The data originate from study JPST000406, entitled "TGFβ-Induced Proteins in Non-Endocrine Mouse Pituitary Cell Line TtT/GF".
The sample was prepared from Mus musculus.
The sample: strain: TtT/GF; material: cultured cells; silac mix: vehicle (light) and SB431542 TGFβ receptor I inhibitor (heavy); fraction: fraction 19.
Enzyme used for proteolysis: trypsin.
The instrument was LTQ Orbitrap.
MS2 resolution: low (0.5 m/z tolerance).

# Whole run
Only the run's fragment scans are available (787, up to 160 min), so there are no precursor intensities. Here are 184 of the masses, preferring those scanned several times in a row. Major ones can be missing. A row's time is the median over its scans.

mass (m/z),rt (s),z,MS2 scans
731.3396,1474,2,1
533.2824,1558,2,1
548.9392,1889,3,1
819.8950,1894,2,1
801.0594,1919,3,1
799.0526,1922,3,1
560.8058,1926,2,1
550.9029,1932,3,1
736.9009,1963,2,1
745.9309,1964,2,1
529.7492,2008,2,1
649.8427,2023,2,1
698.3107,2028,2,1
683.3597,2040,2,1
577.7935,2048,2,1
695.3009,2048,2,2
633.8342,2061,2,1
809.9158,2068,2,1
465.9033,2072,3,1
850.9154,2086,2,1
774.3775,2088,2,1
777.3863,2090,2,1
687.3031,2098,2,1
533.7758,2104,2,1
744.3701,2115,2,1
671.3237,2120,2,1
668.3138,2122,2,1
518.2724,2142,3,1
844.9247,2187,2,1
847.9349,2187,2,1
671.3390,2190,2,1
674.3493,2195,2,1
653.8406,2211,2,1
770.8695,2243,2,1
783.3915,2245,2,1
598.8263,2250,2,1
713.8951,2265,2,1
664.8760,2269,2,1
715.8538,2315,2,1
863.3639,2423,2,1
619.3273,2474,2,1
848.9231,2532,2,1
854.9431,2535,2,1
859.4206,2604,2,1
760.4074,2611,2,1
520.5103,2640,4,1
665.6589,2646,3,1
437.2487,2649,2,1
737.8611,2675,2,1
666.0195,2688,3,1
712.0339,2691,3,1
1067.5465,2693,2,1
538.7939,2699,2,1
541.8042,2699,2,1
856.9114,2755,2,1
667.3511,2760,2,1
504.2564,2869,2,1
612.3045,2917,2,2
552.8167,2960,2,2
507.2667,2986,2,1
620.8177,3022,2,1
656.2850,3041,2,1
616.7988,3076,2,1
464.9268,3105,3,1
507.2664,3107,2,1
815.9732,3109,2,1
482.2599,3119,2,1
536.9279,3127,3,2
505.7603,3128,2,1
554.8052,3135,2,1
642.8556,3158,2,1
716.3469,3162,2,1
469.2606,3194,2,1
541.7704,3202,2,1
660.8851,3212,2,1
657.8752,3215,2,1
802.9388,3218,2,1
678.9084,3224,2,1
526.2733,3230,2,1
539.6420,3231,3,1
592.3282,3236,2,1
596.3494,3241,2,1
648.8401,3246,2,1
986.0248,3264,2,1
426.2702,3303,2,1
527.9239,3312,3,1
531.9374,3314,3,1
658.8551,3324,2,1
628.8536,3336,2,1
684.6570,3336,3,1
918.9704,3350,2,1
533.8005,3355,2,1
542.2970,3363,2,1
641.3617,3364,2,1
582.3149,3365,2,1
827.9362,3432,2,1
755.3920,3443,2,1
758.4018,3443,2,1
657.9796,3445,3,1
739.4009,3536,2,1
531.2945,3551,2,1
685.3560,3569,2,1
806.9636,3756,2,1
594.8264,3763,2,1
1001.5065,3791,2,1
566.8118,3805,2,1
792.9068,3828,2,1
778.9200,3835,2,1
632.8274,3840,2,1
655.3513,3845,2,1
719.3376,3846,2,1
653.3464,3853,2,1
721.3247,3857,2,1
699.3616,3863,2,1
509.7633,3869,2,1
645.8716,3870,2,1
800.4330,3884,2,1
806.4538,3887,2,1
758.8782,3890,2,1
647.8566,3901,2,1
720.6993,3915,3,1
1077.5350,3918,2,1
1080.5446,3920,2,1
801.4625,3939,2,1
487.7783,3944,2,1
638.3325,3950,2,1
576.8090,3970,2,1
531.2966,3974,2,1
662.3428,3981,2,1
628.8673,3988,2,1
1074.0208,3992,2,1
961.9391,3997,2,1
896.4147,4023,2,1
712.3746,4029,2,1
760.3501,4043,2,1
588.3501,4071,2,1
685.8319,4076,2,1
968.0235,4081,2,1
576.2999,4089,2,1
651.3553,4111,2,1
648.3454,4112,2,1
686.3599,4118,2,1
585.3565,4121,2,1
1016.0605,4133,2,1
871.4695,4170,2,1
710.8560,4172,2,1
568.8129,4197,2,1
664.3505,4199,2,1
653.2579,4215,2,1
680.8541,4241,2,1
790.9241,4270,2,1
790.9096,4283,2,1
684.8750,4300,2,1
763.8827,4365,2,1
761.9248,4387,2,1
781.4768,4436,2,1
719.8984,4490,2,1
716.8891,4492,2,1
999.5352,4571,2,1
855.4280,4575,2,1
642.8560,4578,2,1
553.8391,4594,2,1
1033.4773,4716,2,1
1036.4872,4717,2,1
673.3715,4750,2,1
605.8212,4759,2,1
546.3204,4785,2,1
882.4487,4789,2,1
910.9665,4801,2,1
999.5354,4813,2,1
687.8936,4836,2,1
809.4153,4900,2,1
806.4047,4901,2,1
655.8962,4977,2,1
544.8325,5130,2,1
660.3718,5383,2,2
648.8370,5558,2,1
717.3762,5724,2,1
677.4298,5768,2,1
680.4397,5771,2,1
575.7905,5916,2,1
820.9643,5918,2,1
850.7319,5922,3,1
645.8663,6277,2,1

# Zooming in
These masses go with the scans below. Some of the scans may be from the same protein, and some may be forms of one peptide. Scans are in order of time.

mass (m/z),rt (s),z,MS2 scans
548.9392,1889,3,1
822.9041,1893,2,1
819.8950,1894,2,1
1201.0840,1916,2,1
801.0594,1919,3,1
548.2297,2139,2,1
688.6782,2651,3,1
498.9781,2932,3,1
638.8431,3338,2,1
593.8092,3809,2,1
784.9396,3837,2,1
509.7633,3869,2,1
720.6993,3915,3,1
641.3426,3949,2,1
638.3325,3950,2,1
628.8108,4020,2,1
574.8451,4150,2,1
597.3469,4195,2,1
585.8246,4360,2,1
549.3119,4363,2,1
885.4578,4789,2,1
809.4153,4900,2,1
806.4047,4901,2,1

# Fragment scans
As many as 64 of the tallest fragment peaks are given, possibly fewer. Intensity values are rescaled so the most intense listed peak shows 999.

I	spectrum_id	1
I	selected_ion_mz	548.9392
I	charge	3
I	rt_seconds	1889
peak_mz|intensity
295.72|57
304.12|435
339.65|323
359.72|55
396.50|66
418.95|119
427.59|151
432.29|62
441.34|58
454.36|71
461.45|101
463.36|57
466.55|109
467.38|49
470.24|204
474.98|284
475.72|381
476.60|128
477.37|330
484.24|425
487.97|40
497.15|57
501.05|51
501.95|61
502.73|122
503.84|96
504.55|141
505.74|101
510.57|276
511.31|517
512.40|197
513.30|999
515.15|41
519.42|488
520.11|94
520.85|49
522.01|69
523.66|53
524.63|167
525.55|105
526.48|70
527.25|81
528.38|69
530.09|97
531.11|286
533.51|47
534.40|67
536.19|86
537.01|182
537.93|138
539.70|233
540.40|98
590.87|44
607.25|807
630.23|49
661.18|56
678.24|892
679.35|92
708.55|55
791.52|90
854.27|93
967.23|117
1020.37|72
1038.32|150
Peptide: NNIHC(+57.02)NTIAPNAGSR(+6.02)
Posterior probability: 99%
Runners-up: none close
Peaks accounted for: y6 2+ 304.12, y7 2+ 339.65, b7 2+ 427.59, b8 2+ 484.24, b9 2+ 519.42, y6 607.25, y7 678.24, y7 isotope 679.35, y8 791.52, b7 854.27, b8 967.23, b9-H2O 1020.37, b9 1038.32

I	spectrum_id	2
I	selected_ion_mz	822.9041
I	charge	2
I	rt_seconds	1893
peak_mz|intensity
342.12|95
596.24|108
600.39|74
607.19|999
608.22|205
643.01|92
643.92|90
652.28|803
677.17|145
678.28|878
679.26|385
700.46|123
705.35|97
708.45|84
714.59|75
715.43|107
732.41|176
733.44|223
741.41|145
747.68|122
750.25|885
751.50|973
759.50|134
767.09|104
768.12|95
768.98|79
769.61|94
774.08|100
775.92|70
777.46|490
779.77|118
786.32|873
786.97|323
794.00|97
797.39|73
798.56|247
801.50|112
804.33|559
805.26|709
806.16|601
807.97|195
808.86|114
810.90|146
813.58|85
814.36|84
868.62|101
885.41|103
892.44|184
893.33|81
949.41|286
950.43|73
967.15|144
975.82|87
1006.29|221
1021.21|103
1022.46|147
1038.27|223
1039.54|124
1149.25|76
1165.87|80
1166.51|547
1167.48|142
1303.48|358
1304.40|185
The same neutral mass as scan 1, at another charge and at about the same time. Recurring here: that scan's b8, b9, y6 and y7.
Peptide: NNIHC(+57.02)NTIAPNAGSR(+6.02)
Posterior probability: 99%
Runners-up: none close
Peaks accounted for: b3 342.12, y6 607.19, y6 isotope 608.22, y12 2+ 652.28, y7 678.28, y7 isotope 679.26, p-H2O 2+ 813.58, y9 892.44, y9 isotope 893.33, b8-H2O 949.41, b8 967.15, y10 1006.29, b9 1038.27, y11-NH3 1149.25, y11 1166.51, y11 isotope 1167.48, y12 1303.48, y12 isotope 1304.40

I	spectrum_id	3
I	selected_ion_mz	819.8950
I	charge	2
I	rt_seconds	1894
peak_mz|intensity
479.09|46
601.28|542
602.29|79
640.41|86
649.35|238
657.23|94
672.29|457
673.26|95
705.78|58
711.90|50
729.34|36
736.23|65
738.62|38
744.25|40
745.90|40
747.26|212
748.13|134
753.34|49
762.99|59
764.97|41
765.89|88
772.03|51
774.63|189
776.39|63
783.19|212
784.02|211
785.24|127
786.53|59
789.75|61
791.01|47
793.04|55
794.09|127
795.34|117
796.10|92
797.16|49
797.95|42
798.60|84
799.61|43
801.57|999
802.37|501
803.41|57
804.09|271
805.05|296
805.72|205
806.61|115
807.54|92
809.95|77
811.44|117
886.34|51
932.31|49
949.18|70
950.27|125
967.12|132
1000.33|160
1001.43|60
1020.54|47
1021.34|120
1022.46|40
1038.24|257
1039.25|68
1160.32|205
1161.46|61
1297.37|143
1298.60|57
Compared with scan 2, the neutral mass is about 6.02 Da lighter. Shared peaks include that scan's b8 and b9. Moved by the same mass: scan 2's y6 to 601.28, y7 to 672.29, y9 to 886.34, y10 to 1000.33, y11 to 1160.32.
Peptide: NNIHC(+57.02)NTIAPNAGSR
Posterior probability: 99%
Runners-up: none close
Peaks accounted for: b4 479.09, y6 601.28, y6 isotope 602.29, y12 2+ 649.35, y7 672.29, y7 isotope 673.26, y13 2+ 705.78, b6-NH3 736.23, y9 886.34, b8-H2O 949.18, b8-NH3 950.27, b8 967.12, y10 1000.33, y10 isotope 1001.43, b9-NH3 1021.34, b9-NH3 isotope 1022.46, b9 1038.24, b9 isotope 1039.25, y11 1160.32, y11 isotope 1161.46, y12 1297.37

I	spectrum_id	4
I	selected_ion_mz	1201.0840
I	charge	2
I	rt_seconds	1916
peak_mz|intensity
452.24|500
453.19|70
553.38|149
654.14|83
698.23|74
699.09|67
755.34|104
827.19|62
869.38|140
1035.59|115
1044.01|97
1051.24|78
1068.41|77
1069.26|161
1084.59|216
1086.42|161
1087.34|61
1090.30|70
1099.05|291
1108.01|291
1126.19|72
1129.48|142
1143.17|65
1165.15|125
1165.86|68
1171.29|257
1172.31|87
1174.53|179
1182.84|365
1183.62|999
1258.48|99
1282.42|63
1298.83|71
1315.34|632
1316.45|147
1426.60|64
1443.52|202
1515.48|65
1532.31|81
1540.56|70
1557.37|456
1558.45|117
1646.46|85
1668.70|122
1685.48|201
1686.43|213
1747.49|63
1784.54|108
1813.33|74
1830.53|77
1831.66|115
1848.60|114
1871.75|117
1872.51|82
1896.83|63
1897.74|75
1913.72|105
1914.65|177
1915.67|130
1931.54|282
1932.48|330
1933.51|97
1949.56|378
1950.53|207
Peptide: SVQTNSVQNQGSSSQNTTTPTTK(+6.02)
Posterior probability: 99%
Runners-up: none close
Peaks accounted for: y4 452.24, y4 isotope 453.19, y5 553.38, y6 654.14, b7-H2O 698.23, y7 755.34, b8-NH3 827.19, y8 869.38, y20 2+ 1044.01, b10-H2O 1068.41, b10-NH3 1069.26, y10 1084.59, b10 1086.42, b10 isotope 1087.34, y21-H2O 2+ 1099.05, y21 2+ 1108.01, b11-NH3 1126.19, b11 1143.17, y11 1171.29, y11 isotope 1172.31, y12 1258.48, y13 1315.34, y13 isotope 1316.45, y14-NH3 1426.60, y14 1443.52, b15-NH3 1515.48, b15 1532.31, y15-NH3 1540.56, y15 1557.37, y15 isotope 1558.45, b16 1646.46, y16-NH3 1668.70, y16 1685.48, y16 isotope 1686.43, b17 1747.49, y17 1784.54, b18-H2O 1830.53, b18-NH3 1831.66, b18 1848.60, y18 1871.75, b19 1949.56, b19 isotope 1950.53

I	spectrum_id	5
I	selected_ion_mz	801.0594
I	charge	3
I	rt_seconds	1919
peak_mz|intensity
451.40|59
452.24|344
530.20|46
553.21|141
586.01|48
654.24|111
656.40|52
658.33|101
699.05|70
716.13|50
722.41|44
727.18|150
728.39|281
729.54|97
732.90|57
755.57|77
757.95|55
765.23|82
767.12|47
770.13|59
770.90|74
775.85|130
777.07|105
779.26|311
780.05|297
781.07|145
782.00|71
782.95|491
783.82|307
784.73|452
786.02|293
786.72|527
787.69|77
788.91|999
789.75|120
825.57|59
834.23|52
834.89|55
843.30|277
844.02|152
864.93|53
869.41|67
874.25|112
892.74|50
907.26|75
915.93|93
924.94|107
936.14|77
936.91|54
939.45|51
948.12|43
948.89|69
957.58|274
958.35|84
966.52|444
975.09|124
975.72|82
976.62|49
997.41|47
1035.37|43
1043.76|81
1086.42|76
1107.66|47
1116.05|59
The same neutral mass as scan 4, at another charge and at about the same time. Shared peaks include scan 4's b10, y4, y5, y6, y8 and y20 2+.
Peptide: SVQTNSVQNQGSSSQNTTTPTTK(+6.02)
Posterior probability: 99%
Runners-up: none close
Peaks accounted for: y4 452.24, b5 530.20, y5 553.21, y6 654.24, y13 2+ 658.33, b7 716.13, y14 2+ 722.41, y15 2+ 779.26, y16 2+ 843.30, y8 869.41, b17 2+ 874.25, b18-H2O 2+ 915.93, b18 2+ 924.94, b19-H2O 2+ 966.52, b19 2+ 975.72, y9 997.41, y20 2+ 1043.76, b10 1086.42

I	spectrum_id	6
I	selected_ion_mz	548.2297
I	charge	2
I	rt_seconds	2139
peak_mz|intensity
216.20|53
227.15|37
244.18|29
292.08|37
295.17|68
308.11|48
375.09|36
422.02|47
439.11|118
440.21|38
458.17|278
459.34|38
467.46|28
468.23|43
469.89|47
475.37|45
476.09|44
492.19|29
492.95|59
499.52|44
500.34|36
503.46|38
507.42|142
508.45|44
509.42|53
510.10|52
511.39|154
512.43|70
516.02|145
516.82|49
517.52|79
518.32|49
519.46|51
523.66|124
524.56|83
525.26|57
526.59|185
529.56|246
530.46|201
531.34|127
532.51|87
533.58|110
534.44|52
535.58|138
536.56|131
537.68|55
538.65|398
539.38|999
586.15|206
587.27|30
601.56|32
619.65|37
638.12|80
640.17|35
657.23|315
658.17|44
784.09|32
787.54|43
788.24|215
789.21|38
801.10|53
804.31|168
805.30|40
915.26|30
Peptide: C(+57.02)MM(+15.99)AQYNR(+6.02)
Posterior probability: 55%
Runners-up: C(+57.02)M(+15.99)MAQYNR(+6.02) - 40%
Peaks accounted for (best match): b2 292.08, y2 295.17, b3 439.11, y3 458.17, y3 isotope 459.34, b4 510.10, p-H2O 2+ 539.38, y4 586.15, y4 isotope 587.27, b5 638.12, y5 657.23, y5 isotope 658.17, b6-NH3 784.09, y6 804.31, y6 isotope 805.30, b7 915.26

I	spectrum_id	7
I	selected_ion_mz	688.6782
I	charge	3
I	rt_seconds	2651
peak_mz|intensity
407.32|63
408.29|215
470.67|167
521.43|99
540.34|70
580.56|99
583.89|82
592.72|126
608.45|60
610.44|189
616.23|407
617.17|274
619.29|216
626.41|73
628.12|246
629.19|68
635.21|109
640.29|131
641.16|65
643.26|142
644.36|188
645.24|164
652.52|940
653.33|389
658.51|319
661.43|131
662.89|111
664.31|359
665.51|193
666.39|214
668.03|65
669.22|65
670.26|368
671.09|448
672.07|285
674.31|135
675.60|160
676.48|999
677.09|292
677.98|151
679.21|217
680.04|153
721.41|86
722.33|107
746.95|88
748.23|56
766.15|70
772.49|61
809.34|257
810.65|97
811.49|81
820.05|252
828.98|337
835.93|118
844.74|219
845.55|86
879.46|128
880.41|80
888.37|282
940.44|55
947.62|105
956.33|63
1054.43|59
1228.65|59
Peptide: C(+57.02)QSPILHSSSSASSNIPSAK(+6.02)
Posterior probability: 99%
Runners-up: none close
Peaks accounted for: y4 408.29, y5 521.43, b10-H2O 2+ 540.34, b11-H2O 2+ 583.89, b11 2+ or y18 3+ 592.72, b12-H2O 2+ 619.29, y6 635.21, b13-H2O 2+ 662.89, y7 722.33, b15 2+ 772.49, y8 809.34, b16-H2O 2+ 820.05, b16 2+ 828.98, y18 2+ 888.37, b19-H2O 2+ 947.62, b19 2+ 956.33, y11 1054.43, y13 1228.65

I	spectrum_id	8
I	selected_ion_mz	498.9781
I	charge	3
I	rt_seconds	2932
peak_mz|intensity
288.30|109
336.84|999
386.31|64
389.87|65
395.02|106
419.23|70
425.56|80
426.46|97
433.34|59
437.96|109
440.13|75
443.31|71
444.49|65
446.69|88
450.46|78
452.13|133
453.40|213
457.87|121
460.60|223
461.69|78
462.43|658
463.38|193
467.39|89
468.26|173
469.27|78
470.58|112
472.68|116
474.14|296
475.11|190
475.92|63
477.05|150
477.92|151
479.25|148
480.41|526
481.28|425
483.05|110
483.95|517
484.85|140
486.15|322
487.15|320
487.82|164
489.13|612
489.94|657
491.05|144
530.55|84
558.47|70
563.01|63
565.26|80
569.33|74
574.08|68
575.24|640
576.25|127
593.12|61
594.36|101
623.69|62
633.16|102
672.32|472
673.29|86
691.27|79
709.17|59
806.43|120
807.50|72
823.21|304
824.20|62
Peptide: NDK(+6.02)DK(+6.02)PLPPLLAR(+6.02)
Posterior probability: 98%
Runners-up: none close
Peaks accounted for: y5 2+ 288.30, y6 2+ 336.84, b8 2+ 460.60, b4 479.25, y5 575.24, y5 isotope 576.25, y11 2+ 633.16, y6 672.32, y6 isotope 673.29, b7 823.21, b7 isotope 824.20

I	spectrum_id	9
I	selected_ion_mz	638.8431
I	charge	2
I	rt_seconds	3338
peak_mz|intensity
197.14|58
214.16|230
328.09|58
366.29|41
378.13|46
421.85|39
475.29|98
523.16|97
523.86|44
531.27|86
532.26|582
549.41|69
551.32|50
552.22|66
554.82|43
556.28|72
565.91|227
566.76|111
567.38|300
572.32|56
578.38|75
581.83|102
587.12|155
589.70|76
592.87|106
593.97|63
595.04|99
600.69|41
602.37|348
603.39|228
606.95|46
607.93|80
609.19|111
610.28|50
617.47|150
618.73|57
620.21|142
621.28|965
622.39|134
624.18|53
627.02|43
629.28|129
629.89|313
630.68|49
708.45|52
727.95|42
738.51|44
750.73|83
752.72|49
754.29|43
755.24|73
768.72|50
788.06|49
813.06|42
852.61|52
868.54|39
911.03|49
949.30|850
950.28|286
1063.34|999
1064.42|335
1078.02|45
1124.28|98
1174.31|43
Peptide: NVNPNWSVNVK(+6.02)
Posterior probability: 99%
Runners-up: none close
Peaks accounted for: b2 214.16, b3 328.09, y8 2+ 475.29, y9-H2O 2+ 523.16, y9 2+ 532.26, y5 552.22, y10 2+ 581.83, p-H2O 2+ 629.89, y8 949.30, y8 isotope 950.28, y9 1063.34, y9 isotope 1064.42, b10 1124.28

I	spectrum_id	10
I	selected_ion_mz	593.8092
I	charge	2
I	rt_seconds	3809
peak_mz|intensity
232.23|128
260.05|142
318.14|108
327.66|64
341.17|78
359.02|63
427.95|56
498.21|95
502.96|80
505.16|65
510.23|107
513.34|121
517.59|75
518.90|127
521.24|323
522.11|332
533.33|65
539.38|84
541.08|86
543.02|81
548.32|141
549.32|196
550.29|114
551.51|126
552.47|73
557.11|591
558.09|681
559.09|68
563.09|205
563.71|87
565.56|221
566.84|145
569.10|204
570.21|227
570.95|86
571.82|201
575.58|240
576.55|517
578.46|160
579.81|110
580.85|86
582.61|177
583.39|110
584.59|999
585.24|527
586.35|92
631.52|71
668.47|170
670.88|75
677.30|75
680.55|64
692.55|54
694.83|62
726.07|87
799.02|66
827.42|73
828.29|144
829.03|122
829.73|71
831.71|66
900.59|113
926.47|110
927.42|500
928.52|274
Peptide: C(+57.02)VVC(+57.02)GTPLFK(+6.02)
Posterior probability: 98%
Runners-up: none close
Peaks accounted for: a2 232.23, b2 260.05, b3-H2O 341.17, b3 359.02, y4 510.23, b5-H2O 558.09, b5-H2O isotope 559.09, p-H2O 2+ 584.59, y6 668.47, b6 677.30, y7 828.29, y8 927.42, y8 isotope 928.52

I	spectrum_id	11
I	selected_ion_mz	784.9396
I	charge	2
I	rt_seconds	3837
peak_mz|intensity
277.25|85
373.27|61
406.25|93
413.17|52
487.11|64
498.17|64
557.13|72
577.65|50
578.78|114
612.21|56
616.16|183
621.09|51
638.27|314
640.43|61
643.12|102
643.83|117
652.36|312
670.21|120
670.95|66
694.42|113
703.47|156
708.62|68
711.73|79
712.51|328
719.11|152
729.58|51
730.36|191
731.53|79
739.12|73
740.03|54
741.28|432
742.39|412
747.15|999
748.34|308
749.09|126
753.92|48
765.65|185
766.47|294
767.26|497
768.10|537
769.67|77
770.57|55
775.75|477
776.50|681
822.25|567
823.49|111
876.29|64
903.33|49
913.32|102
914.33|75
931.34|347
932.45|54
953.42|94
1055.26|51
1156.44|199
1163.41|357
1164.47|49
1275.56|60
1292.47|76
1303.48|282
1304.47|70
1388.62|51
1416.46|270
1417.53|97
Peptide: NR(+6.02)EPLMPSPQFIK(+6.02)
Posterior probability: 99%
Runners-up: none close
Peaks accounted for: y3 413.17, b10 2+ 578.78, b5 616.16, y5 638.27, b11 2+ 652.36, b6 747.15, b6 isotope 748.34, p-H2O 2+ 775.75, y7 822.25, a8 903.33, b8-H2O 913.32, b8 931.34, b8 isotope 932.45, y8 953.42, b10 1156.44, y10 1163.41, y10 isotope 1164.47, y11 1292.47, b11 1303.48, b11 isotope 1304.47, a12 1388.62, b12 1416.46, b12 isotope 1417.53

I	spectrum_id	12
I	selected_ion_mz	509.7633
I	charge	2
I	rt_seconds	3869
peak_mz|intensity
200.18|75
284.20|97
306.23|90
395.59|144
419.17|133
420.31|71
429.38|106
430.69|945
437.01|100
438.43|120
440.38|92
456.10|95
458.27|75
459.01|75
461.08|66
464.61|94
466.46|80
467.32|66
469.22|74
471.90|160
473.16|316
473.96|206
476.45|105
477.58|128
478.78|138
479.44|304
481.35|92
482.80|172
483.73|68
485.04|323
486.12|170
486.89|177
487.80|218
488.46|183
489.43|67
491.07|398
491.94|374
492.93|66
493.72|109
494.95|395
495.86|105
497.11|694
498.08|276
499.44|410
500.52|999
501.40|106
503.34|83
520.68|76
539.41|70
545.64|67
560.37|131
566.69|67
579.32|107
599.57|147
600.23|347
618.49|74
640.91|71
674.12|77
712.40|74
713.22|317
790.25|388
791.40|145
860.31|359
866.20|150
Peptide: SAFLC(+57.02)GVMK(+6.02)
Posterior probability: 99%
Runners-up: none close
Peaks accounted for: y2 284.20, b3 306.23, b4 419.17, y7 2+ 430.69, y4 440.38, p-H2O 2+ 500.52, b5 579.32, y5 600.23, y6 713.22, y7 860.31, b8 866.20

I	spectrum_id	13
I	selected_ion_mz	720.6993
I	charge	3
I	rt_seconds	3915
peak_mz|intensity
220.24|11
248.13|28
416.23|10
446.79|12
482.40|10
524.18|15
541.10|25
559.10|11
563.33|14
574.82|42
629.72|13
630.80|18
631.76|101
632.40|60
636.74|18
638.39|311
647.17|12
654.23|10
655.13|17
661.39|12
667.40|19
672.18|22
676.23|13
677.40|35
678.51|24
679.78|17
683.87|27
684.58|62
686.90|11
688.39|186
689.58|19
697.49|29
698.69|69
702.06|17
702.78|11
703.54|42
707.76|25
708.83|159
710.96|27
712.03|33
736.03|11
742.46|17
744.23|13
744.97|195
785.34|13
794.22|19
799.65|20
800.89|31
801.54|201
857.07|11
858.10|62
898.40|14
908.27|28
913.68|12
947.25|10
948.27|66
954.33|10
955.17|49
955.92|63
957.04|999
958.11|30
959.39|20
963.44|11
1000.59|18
Peptide: C(+57.02)SPTLLLLNGQAAC(+57.02)HSAQGR(+6.02)
Posterior probability: 99%
Runners-up: none close
Peaks accounted for: b2 248.13, y11 2+ 574.82, y12 2+ 631.76, y18 3+ 638.39, b6 672.18, y13 2+ 688.39, y14 2+ 744.97, y15 2+ 801.54, y16 2+ 858.10, y18 2+ 957.04

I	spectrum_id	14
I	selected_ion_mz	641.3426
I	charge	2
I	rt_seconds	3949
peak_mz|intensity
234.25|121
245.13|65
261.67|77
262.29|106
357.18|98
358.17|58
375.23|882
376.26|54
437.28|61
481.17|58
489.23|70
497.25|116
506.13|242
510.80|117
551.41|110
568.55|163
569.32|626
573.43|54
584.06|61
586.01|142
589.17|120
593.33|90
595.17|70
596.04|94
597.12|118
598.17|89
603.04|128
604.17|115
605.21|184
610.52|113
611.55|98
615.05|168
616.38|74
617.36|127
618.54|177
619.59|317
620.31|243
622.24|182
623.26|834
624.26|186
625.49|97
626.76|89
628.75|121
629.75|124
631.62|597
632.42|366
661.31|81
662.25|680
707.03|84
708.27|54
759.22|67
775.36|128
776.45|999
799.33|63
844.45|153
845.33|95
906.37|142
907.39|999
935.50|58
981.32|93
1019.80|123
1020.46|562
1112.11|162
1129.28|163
Peptide: NFLMNPQNGLK(+6.02)
Posterior probability: 99%
Runners-up: none close
Peaks accounted for: b2-NH3 245.13, b3-H2O 357.18, b3 375.23, b3 isotope 376.26, y4 437.28, b4-NH3 489.23, b4 506.13, y9 2+ 510.80, b5 620.31, y6 662.25, y7-NH3 759.22, y7 776.45, y8 907.39, y9 1020.46, b10 1129.28

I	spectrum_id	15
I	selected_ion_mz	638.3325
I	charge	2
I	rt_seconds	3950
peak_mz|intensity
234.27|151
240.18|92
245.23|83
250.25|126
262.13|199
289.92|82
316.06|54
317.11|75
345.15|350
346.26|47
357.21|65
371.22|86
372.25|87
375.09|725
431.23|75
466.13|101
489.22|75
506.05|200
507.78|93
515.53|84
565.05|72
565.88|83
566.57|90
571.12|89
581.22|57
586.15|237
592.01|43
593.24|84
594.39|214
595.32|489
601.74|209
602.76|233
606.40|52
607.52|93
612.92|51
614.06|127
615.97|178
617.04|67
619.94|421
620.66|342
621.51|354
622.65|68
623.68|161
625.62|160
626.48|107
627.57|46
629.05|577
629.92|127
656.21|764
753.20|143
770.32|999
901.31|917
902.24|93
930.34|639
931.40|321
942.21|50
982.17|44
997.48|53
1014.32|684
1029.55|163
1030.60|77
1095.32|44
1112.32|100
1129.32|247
Compared with scan 14, this peptide measures about 6.02 Da lighter. Recurring here: scan 14's b3, b4, b5 and b10. Shifted by that mass: that scan's y4 to 431.23, y6 to 656.21, y7 to 770.32, y8 to 901.31, y9 to 1014.32.
Peptide: NFLMNPQNGLK
Posterior probability: 99%
Runners-up: none close
Peaks accounted for: b2 262.13, y3 317.11, b3-H2O 357.21, b3 375.09, y4 431.23, b4-NH3 489.22, b4 506.05, y9 2+ 507.78, y10 2+ 581.22, b5 619.94, p-H2O 2+ 629.05, y6 656.21, y7-NH3 753.20, y7 770.32, y8 901.31, y8 isotope 902.24, b8-NH3 942.21, y9-NH3 997.48, y9 1014.32, b10-NH3 1112.32, b10 1129.32

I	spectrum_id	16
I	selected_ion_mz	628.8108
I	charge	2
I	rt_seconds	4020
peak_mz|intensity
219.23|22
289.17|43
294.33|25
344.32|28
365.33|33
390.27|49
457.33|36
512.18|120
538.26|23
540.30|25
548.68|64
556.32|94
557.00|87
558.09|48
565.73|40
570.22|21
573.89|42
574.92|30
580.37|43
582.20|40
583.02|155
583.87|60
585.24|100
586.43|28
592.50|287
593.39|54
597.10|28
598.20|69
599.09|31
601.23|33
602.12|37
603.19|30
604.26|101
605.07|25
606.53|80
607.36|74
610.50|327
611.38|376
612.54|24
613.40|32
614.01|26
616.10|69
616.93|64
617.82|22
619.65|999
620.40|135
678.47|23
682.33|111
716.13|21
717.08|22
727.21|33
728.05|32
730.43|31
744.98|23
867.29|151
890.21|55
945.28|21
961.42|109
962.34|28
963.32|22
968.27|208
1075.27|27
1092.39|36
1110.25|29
Peptide: C(+57.02)QTGQGIFAFK
Posterior probability: 99%
Runners-up: none close
Peaks accounted for: b2 289.17, y3 365.33, y4 512.18, b5-H2O 557.00, a6 604.26, p-H2O 2+ 619.65, y6 682.33, b7-H2O 727.21, y8 867.29, b9-H2O 945.28, y9 968.27, b10-H2O 1092.39

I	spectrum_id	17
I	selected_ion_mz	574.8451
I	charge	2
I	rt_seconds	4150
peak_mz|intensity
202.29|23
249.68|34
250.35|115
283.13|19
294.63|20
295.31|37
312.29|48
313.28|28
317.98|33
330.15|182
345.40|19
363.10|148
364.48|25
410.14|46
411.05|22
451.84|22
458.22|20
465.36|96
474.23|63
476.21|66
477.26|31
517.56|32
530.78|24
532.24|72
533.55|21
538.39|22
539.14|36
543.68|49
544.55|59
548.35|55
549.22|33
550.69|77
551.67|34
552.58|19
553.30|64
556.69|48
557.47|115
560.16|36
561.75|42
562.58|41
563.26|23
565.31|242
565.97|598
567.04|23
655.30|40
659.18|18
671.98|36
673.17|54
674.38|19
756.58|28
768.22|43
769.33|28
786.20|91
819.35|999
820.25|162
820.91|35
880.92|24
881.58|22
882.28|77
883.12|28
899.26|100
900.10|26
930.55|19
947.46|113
Peptide: NSQPFVLLPK(+6.02)
Posterior probability: 99%
Runners-up: none close
Peaks accounted for: b3 330.15, y3 363.10, y4-H2O 458.22, y4 476.21, p-H2O 2+ 565.97, b6 673.17, b7-H2O 768.22, b7 786.20, y7 819.35, y7 isotope 820.25, b8-NH3 882.28, b8-NH3 isotope 883.12, b8 899.26, b8 isotope 900.10, y8 947.46

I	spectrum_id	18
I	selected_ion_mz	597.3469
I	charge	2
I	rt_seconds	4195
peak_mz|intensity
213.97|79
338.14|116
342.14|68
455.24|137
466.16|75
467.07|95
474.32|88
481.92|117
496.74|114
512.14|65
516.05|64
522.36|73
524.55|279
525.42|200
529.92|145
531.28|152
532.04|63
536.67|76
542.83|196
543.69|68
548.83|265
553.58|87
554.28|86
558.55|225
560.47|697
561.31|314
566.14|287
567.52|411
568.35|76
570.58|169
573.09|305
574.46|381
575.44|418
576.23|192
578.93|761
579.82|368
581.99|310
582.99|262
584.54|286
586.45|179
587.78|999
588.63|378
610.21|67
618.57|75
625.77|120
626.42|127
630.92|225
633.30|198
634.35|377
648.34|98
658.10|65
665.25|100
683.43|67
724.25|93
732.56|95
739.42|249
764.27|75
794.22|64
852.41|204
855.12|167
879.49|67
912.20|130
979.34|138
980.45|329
Peptide: NVQILNMVTR(+6.02)
Posterior probability: 45%
Runners-up: other - 55%
Peaks accounted for: b2 213.97, b3 342.14, b4 455.24, y4 512.14, y5 626.42, b6-NH3 665.25, y6 739.42, y7 852.41, y8 980.45

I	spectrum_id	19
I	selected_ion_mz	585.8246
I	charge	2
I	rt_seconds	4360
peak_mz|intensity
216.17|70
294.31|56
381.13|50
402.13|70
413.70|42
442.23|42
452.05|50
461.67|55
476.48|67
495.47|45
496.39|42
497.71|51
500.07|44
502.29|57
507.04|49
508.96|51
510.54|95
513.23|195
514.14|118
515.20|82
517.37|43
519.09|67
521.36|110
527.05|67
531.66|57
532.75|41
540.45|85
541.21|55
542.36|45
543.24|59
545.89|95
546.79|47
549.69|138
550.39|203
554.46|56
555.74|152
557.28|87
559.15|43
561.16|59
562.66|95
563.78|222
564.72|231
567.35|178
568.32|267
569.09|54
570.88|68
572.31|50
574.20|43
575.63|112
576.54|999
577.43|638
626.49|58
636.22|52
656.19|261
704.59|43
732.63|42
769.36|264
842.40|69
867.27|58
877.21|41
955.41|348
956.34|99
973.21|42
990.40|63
Peptide: NTWLYQALR(+6.02)
Posterior probability: 95%
Runners-up: none close
Peaks accounted for: b2 216.17, b3 402.13, b4 515.20, p-H2O 2+ 576.54, y5 656.19, y6 769.36, y7 955.41, y7 isotope 956.34, b8 990.40

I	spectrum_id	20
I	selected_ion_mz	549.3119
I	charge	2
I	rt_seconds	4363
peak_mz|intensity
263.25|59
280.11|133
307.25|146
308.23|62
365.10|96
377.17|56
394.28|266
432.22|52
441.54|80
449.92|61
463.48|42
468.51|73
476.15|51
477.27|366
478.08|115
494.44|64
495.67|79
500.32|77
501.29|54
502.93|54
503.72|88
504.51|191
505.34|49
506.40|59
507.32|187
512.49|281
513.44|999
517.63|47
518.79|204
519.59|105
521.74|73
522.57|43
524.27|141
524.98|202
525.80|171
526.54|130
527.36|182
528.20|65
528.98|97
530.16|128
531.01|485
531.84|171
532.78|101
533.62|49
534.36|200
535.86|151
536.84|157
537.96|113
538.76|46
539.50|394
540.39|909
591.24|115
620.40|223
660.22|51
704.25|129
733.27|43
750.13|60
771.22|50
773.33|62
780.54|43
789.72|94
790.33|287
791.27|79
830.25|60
Peptide: C(+57.02)FGLLLSPGK(+6.02)
Posterior probability: 99%
Runners-up: none close
Peaks accounted for: a2 280.11, y3 307.25, b3 365.10, y4-NH3 377.17, y4 394.28, y5 507.32, p-H2O 2+ 540.39, b5 591.24, y6 620.40, b6 704.25, b7-H2O 773.33

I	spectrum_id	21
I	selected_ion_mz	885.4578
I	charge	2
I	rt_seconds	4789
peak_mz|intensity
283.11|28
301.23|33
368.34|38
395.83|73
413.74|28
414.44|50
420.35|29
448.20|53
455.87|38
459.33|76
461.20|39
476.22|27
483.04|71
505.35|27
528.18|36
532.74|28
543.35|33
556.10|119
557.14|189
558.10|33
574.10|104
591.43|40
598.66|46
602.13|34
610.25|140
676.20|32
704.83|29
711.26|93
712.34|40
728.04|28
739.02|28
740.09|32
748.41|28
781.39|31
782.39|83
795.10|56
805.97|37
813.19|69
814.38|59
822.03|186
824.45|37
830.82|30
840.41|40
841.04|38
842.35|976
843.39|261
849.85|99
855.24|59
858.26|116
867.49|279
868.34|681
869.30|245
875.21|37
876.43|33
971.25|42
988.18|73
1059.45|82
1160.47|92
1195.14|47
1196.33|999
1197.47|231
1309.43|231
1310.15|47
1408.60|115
Peptide: C(+57.02)NSVLPGFIATPMTQK(+6.02)
Posterior probability: 99%
Runners-up: none close
Peaks accounted for: y8 2+ 448.20, b4 461.20, b5-H2O 556.10, b5-NH3 557.14, b5-NH3 isotope 558.10, b5 574.10, y11 2+ 598.66, y5 610.25, y13 2+ 704.83, y6 or b7-NH3 711.26, b7 728.04, y14 2+ 748.41, y7 782.39, b8-NH3 858.26, b8 875.21, b9-NH3 971.25, b9 988.18, b10 1059.45, b11 1160.47, y11 1196.33, y11 isotope 1197.47, y12 1309.43, y13 1408.60

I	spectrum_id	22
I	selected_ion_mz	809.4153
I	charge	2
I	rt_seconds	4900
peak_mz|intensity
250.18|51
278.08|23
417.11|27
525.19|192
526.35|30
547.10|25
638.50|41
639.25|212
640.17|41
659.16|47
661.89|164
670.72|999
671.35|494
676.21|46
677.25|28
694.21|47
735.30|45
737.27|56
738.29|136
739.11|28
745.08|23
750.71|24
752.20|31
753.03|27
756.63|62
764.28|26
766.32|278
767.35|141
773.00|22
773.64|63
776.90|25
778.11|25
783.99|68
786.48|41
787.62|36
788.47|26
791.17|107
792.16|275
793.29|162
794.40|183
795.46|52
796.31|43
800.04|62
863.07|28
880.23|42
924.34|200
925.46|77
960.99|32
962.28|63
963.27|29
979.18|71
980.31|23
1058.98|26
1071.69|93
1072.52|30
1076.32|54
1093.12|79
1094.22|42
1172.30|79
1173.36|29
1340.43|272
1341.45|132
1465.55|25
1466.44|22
Peptide: NYPATFWVNPQFK(+6.02)
Posterior probability: 99%
Runners-up: none close
Peaks accounted for: b2 278.08, y4 525.19, y4 isotope 526.35, b5 547.10, y5 639.25, y5 isotope 640.17, y11-H2O 2+ 661.89, y11 2+ 670.72, b6-H2O 676.21, b6 694.21, y6 738.29, y6 isotope 739.11, y12 2+ 752.20, b7 880.23, y7 924.34, y7 isotope 925.46, b8-NH3 962.28, b8-NH3 isotope 963.27, b8 979.18, b8 isotope 980.31, y8 1071.69, y8 isotope 1072.52, b9-NH3 1076.32, y11 1340.43, y11 isotope 1341.45, b12 1465.55, b12 isotope 1466.44

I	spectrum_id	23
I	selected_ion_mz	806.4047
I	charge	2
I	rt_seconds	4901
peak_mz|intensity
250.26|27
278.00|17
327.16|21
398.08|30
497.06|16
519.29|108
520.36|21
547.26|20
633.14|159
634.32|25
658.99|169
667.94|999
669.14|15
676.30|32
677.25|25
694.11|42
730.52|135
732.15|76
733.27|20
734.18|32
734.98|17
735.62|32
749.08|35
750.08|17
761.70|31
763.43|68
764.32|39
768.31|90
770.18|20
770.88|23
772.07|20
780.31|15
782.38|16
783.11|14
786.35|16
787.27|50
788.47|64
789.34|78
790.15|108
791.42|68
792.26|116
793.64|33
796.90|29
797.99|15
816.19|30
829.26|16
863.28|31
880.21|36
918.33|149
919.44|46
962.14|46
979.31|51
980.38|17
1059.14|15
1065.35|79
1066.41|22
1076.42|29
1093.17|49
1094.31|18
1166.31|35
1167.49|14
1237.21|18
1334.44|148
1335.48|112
Compared with scan 22, this peptide measures about 6.02 Da lighter. The peaks in common include scan 22's b6, b7 and b8. Moved by the same mass: that scan's y4 to 519.29, y5 to 633.14, y6 to 732.15, y7 to 918.33, y11 to 1334.44.
Peptide: NYPATFWVNPQFK
Posterior probability: 99%
Runners-up: none close
Peaks accounted for: y4 519.29, y4 isotope 520.36, y5 633.14, y5 isotope 634.32, y11 2+ 667.94, b6 694.11, y6 732.15, y6 isotope 733.27, b7-NH3 863.28, b7 880.21, y7 918.33, y7 isotope 919.44, b8 979.31, b8 isotope 980.38, b9-NH3 1076.42, y9 1166.31, y9 isotope 1167.49, y11 1334.44, y11 isotope 1335.48

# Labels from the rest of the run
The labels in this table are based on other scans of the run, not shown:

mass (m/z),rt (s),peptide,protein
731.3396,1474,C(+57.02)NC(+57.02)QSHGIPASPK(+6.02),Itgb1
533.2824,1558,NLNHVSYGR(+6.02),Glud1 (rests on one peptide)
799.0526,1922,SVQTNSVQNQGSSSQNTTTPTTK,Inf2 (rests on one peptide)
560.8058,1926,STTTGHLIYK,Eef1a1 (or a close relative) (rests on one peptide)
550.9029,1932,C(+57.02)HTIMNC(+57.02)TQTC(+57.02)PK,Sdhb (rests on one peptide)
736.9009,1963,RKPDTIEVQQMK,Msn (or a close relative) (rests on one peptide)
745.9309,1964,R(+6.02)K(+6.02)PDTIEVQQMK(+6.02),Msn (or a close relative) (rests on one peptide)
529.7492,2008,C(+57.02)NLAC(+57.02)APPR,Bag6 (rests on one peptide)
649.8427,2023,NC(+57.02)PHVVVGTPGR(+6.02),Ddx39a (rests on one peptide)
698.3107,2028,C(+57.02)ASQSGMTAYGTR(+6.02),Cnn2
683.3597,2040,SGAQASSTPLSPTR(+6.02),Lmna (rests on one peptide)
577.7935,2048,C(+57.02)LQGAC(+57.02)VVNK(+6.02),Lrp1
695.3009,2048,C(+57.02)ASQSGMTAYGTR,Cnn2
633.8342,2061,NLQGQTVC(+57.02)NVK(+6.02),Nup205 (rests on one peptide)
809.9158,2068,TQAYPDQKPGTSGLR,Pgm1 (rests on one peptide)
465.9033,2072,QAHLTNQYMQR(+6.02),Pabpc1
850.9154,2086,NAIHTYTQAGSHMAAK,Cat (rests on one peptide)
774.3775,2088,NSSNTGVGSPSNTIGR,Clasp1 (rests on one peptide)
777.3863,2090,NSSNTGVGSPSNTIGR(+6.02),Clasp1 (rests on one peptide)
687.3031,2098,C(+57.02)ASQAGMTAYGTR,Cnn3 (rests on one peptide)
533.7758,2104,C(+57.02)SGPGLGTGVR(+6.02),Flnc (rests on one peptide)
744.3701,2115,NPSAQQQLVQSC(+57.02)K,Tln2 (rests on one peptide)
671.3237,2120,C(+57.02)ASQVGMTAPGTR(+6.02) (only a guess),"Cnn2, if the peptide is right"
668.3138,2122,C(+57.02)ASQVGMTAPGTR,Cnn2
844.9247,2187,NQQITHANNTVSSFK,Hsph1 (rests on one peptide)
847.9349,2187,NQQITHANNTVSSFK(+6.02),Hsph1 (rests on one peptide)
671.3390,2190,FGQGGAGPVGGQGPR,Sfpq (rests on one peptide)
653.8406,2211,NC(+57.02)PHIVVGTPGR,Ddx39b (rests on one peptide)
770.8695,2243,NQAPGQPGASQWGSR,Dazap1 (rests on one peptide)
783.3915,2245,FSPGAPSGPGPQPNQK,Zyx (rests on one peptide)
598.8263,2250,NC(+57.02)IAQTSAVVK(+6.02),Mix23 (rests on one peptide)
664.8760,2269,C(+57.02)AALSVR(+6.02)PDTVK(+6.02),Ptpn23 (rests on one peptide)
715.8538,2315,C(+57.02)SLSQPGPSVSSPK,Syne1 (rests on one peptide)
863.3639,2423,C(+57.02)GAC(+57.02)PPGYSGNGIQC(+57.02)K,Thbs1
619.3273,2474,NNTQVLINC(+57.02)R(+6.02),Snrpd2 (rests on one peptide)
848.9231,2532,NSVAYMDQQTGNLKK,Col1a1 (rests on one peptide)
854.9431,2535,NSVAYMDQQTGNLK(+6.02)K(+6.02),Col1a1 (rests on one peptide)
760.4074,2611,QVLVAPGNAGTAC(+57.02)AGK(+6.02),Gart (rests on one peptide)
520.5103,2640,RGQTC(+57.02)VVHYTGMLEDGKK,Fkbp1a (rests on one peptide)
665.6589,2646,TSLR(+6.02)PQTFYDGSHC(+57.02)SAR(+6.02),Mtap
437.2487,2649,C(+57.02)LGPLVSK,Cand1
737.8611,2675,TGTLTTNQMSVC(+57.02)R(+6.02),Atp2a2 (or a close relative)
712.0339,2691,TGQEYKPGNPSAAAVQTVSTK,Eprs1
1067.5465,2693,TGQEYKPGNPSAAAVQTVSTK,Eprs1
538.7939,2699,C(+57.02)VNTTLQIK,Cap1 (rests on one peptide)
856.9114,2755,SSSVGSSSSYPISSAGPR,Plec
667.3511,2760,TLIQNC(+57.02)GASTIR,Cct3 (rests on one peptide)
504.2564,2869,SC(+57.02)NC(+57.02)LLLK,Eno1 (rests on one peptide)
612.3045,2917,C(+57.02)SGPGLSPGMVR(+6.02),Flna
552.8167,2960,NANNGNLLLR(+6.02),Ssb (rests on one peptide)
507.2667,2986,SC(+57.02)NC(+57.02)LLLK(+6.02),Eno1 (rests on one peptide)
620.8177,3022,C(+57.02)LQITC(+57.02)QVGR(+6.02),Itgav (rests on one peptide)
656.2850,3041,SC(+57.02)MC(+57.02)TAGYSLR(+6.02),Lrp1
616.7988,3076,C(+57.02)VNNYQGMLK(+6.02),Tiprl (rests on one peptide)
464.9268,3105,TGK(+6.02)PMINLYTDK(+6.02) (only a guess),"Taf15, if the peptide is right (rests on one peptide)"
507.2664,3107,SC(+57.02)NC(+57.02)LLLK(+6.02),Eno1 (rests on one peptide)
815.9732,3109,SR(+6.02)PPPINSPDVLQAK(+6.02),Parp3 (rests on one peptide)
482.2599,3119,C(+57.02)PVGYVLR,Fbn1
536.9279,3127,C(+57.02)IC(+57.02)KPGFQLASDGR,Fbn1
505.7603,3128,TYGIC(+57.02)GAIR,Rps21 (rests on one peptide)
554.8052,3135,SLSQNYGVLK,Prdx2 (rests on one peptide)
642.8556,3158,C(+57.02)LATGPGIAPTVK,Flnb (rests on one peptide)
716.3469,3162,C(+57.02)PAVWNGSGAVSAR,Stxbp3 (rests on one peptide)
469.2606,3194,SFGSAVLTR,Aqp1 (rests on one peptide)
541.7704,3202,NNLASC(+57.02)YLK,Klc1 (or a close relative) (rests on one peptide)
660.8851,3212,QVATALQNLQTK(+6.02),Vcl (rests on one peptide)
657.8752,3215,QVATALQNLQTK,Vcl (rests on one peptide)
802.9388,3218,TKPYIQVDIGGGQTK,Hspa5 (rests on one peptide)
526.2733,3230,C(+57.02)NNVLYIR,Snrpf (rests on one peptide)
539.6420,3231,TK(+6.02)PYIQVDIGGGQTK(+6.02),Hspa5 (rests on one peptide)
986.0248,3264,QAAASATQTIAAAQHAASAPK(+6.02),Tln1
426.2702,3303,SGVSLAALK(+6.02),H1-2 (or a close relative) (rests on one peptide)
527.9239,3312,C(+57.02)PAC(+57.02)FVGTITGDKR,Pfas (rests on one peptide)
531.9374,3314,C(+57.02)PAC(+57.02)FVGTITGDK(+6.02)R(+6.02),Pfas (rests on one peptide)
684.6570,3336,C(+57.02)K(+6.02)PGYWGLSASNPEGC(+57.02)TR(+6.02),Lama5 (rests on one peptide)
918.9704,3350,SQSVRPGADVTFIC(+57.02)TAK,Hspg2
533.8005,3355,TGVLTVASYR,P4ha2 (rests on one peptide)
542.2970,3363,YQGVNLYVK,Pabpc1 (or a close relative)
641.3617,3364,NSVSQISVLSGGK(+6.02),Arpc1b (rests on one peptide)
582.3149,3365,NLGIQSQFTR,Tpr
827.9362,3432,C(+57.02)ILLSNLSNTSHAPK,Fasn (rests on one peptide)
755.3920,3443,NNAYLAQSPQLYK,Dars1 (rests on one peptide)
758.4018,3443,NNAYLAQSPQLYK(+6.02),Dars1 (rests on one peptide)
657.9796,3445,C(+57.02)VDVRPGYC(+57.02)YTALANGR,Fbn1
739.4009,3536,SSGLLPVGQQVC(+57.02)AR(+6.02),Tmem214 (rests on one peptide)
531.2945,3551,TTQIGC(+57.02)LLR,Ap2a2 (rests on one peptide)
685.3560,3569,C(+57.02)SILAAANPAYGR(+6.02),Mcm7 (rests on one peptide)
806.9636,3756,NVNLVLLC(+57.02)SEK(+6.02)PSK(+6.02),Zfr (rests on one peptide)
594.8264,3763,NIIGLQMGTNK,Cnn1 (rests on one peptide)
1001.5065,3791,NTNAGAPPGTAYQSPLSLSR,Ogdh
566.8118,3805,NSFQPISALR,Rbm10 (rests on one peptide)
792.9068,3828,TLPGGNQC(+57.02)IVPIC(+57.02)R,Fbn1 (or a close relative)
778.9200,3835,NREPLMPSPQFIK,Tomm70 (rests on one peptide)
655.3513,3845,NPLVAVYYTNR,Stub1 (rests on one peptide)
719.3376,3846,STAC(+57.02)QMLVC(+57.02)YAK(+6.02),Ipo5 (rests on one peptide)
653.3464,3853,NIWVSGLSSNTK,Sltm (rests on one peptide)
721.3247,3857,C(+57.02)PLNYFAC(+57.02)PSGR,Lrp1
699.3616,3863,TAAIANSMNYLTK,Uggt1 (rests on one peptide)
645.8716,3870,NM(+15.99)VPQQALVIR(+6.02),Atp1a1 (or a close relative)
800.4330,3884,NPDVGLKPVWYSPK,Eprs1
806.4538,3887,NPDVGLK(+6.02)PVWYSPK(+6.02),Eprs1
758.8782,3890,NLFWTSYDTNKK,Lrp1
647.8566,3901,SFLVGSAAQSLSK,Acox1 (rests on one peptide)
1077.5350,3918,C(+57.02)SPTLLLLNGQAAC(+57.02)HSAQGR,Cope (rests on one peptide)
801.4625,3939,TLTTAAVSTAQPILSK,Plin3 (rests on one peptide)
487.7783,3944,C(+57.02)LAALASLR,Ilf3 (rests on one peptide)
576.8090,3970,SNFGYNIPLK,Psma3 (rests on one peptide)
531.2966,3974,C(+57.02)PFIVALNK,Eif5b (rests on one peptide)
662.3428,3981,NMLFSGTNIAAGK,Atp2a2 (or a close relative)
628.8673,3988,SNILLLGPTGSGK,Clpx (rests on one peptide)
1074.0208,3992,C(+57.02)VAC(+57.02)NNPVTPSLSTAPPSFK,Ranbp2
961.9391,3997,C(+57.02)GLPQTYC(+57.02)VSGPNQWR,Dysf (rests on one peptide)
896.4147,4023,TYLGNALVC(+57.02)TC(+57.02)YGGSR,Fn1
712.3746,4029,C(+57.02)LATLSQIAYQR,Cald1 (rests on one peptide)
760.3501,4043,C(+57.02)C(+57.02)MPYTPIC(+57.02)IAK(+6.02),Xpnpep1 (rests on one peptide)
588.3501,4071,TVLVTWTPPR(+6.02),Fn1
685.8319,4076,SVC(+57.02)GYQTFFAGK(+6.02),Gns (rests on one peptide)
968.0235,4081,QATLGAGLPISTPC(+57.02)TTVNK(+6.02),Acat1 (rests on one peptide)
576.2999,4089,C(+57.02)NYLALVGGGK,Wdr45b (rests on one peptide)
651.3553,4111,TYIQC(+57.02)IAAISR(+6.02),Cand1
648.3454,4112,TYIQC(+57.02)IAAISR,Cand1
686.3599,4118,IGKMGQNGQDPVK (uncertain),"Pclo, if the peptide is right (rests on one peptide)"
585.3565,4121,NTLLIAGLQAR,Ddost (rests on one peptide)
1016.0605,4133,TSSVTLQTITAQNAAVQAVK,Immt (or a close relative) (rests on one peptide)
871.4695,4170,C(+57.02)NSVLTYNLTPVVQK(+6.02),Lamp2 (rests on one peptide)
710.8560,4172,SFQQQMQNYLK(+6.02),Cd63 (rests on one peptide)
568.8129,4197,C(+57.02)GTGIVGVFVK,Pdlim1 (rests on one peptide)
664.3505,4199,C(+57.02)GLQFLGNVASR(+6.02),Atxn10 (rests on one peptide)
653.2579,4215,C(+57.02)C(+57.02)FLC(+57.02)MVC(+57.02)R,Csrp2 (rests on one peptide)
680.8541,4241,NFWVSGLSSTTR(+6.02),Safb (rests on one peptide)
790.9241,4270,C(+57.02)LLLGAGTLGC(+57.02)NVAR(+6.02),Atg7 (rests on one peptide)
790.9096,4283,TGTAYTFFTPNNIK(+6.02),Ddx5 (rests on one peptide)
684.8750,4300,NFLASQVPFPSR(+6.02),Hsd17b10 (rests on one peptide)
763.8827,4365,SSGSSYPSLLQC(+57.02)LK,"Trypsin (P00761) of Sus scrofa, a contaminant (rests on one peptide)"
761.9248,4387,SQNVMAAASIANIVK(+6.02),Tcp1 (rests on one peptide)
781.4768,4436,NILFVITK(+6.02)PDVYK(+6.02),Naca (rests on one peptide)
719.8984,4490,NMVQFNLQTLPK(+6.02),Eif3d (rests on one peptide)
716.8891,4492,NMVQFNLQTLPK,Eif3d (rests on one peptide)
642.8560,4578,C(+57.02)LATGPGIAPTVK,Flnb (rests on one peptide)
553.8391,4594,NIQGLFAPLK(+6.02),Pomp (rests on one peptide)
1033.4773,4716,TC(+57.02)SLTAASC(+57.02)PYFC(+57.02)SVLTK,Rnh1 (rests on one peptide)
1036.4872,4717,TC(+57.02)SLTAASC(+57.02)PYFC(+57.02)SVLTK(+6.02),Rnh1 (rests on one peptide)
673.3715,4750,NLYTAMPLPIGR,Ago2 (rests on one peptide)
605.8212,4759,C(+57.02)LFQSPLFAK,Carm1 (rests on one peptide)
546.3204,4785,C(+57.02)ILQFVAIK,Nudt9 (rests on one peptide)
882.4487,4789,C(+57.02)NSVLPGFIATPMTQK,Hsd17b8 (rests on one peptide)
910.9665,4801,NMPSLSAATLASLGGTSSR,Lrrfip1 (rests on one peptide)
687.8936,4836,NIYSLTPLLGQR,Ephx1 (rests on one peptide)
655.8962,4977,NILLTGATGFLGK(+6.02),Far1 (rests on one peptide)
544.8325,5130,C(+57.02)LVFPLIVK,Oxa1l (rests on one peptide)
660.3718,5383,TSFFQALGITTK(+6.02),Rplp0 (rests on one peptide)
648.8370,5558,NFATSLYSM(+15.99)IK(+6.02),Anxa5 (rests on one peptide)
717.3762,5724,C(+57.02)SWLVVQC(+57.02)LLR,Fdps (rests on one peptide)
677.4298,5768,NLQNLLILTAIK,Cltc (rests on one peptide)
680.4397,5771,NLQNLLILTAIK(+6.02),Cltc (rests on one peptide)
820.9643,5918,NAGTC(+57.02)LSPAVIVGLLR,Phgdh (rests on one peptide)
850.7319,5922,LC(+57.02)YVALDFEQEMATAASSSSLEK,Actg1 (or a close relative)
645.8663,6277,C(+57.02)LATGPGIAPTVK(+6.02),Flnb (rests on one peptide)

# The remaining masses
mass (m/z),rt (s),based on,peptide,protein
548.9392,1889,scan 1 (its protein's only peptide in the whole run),NNIHC(+57.02)NTIAPNAGSR(+6.02),Hsd17b4 (rests on one peptide)
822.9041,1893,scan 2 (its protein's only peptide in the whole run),NNIHC(+57.02)NTIAPNAGSR(+6.02),Hsd17b4 (rests on one peptide)
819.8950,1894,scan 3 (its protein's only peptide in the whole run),NNIHC(+57.02)NTIAPNAGSR,Hsd17b4 (rests on one peptide)
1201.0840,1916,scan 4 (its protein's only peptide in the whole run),SVQTNSVQNQGSSSQNTTTPTTK(+6.02),Inf2 (rests on one peptide)
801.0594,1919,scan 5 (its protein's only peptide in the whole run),SVQTNSVQNQGSSSQNTTTPTTK(+6.02),Inf2 (rests on one peptide)
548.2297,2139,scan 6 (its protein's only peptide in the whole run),C(+57.02)MM(+15.99)AQYNR(+6.02) (site uncertain),Stip1 (rests on one peptide)
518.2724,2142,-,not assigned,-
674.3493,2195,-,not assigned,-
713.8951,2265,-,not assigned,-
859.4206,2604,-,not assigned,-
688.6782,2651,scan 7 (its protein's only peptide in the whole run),C(+57.02)QSPILHSSSSASSNIPSAK(+6.02),Ifi204 (rests on one peptide)
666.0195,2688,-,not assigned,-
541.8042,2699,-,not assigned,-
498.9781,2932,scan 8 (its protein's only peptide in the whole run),NDK(+6.02)DK(+6.02)PLPPLLAR(+6.02),Chd4 (rests on one peptide)
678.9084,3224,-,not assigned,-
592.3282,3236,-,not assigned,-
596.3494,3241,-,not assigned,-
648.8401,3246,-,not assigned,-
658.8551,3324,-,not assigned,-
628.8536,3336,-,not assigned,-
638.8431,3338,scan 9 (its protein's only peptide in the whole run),NVNPNWSVNVK(+6.02),Dclk1 (or a close relative) (rests on one peptide)
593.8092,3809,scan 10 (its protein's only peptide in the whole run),C(+57.02)VVC(+57.02)GTPLFK(+6.02),Msrb3 (rests on one peptide)
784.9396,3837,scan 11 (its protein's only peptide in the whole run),NR(+6.02)EPLMPSPQFIK(+6.02),Tomm70 (rests on one peptide)
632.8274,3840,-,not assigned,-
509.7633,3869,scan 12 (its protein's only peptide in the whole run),SAFLC(+57.02)GVMK(+6.02),Syncrip (rests on one peptide)
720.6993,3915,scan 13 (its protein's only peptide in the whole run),C(+57.02)SPTLLLLNGQAAC(+57.02)HSAQGR(+6.02),Cope (rests on one peptide)
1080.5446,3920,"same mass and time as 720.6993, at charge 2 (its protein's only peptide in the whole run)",C(+57.02)SPTLLLLNGQAAC(+57.02)HSAQGR(+6.02),Cope (rests on one peptide)
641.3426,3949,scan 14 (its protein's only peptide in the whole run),NFLMNPQNGLK(+6.02),Ublcp1 (rests on one peptide)
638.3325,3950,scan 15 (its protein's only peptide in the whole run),NFLMNPQNGLK,Ublcp1 (rests on one peptide)
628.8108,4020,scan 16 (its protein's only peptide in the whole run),C(+57.02)QTGQGIFAFK,Frs2 (or a close relative) (rests on one peptide)
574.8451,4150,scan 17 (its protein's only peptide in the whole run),NSQPFVLLPK(+6.02),Niban1 (rests on one peptide)
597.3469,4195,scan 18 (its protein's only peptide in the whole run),NVQILNMVTR(+6.02) (only a guess),"Timm23, if the peptide is right (rests on one peptide)"
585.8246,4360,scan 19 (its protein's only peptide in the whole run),NTWLYQALR(+6.02),Ctbp2 (rests on one peptide)
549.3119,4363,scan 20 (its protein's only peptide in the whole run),C(+57.02)FGLLLSPGK(+6.02),Rabgap1 (rests on one peptide)
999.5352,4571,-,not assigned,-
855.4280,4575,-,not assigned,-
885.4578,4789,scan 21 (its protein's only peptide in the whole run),C(+57.02)NSVLPGFIATPMTQK(+6.02),Hsd17b8 (rests on one peptide)
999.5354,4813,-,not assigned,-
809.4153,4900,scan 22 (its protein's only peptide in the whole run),NYPATFWVNPQFK(+6.02),Capn1 (rests on one peptide)
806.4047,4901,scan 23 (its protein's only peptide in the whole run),NYPATFWVNPQFK,Capn1 (rests on one peptide)
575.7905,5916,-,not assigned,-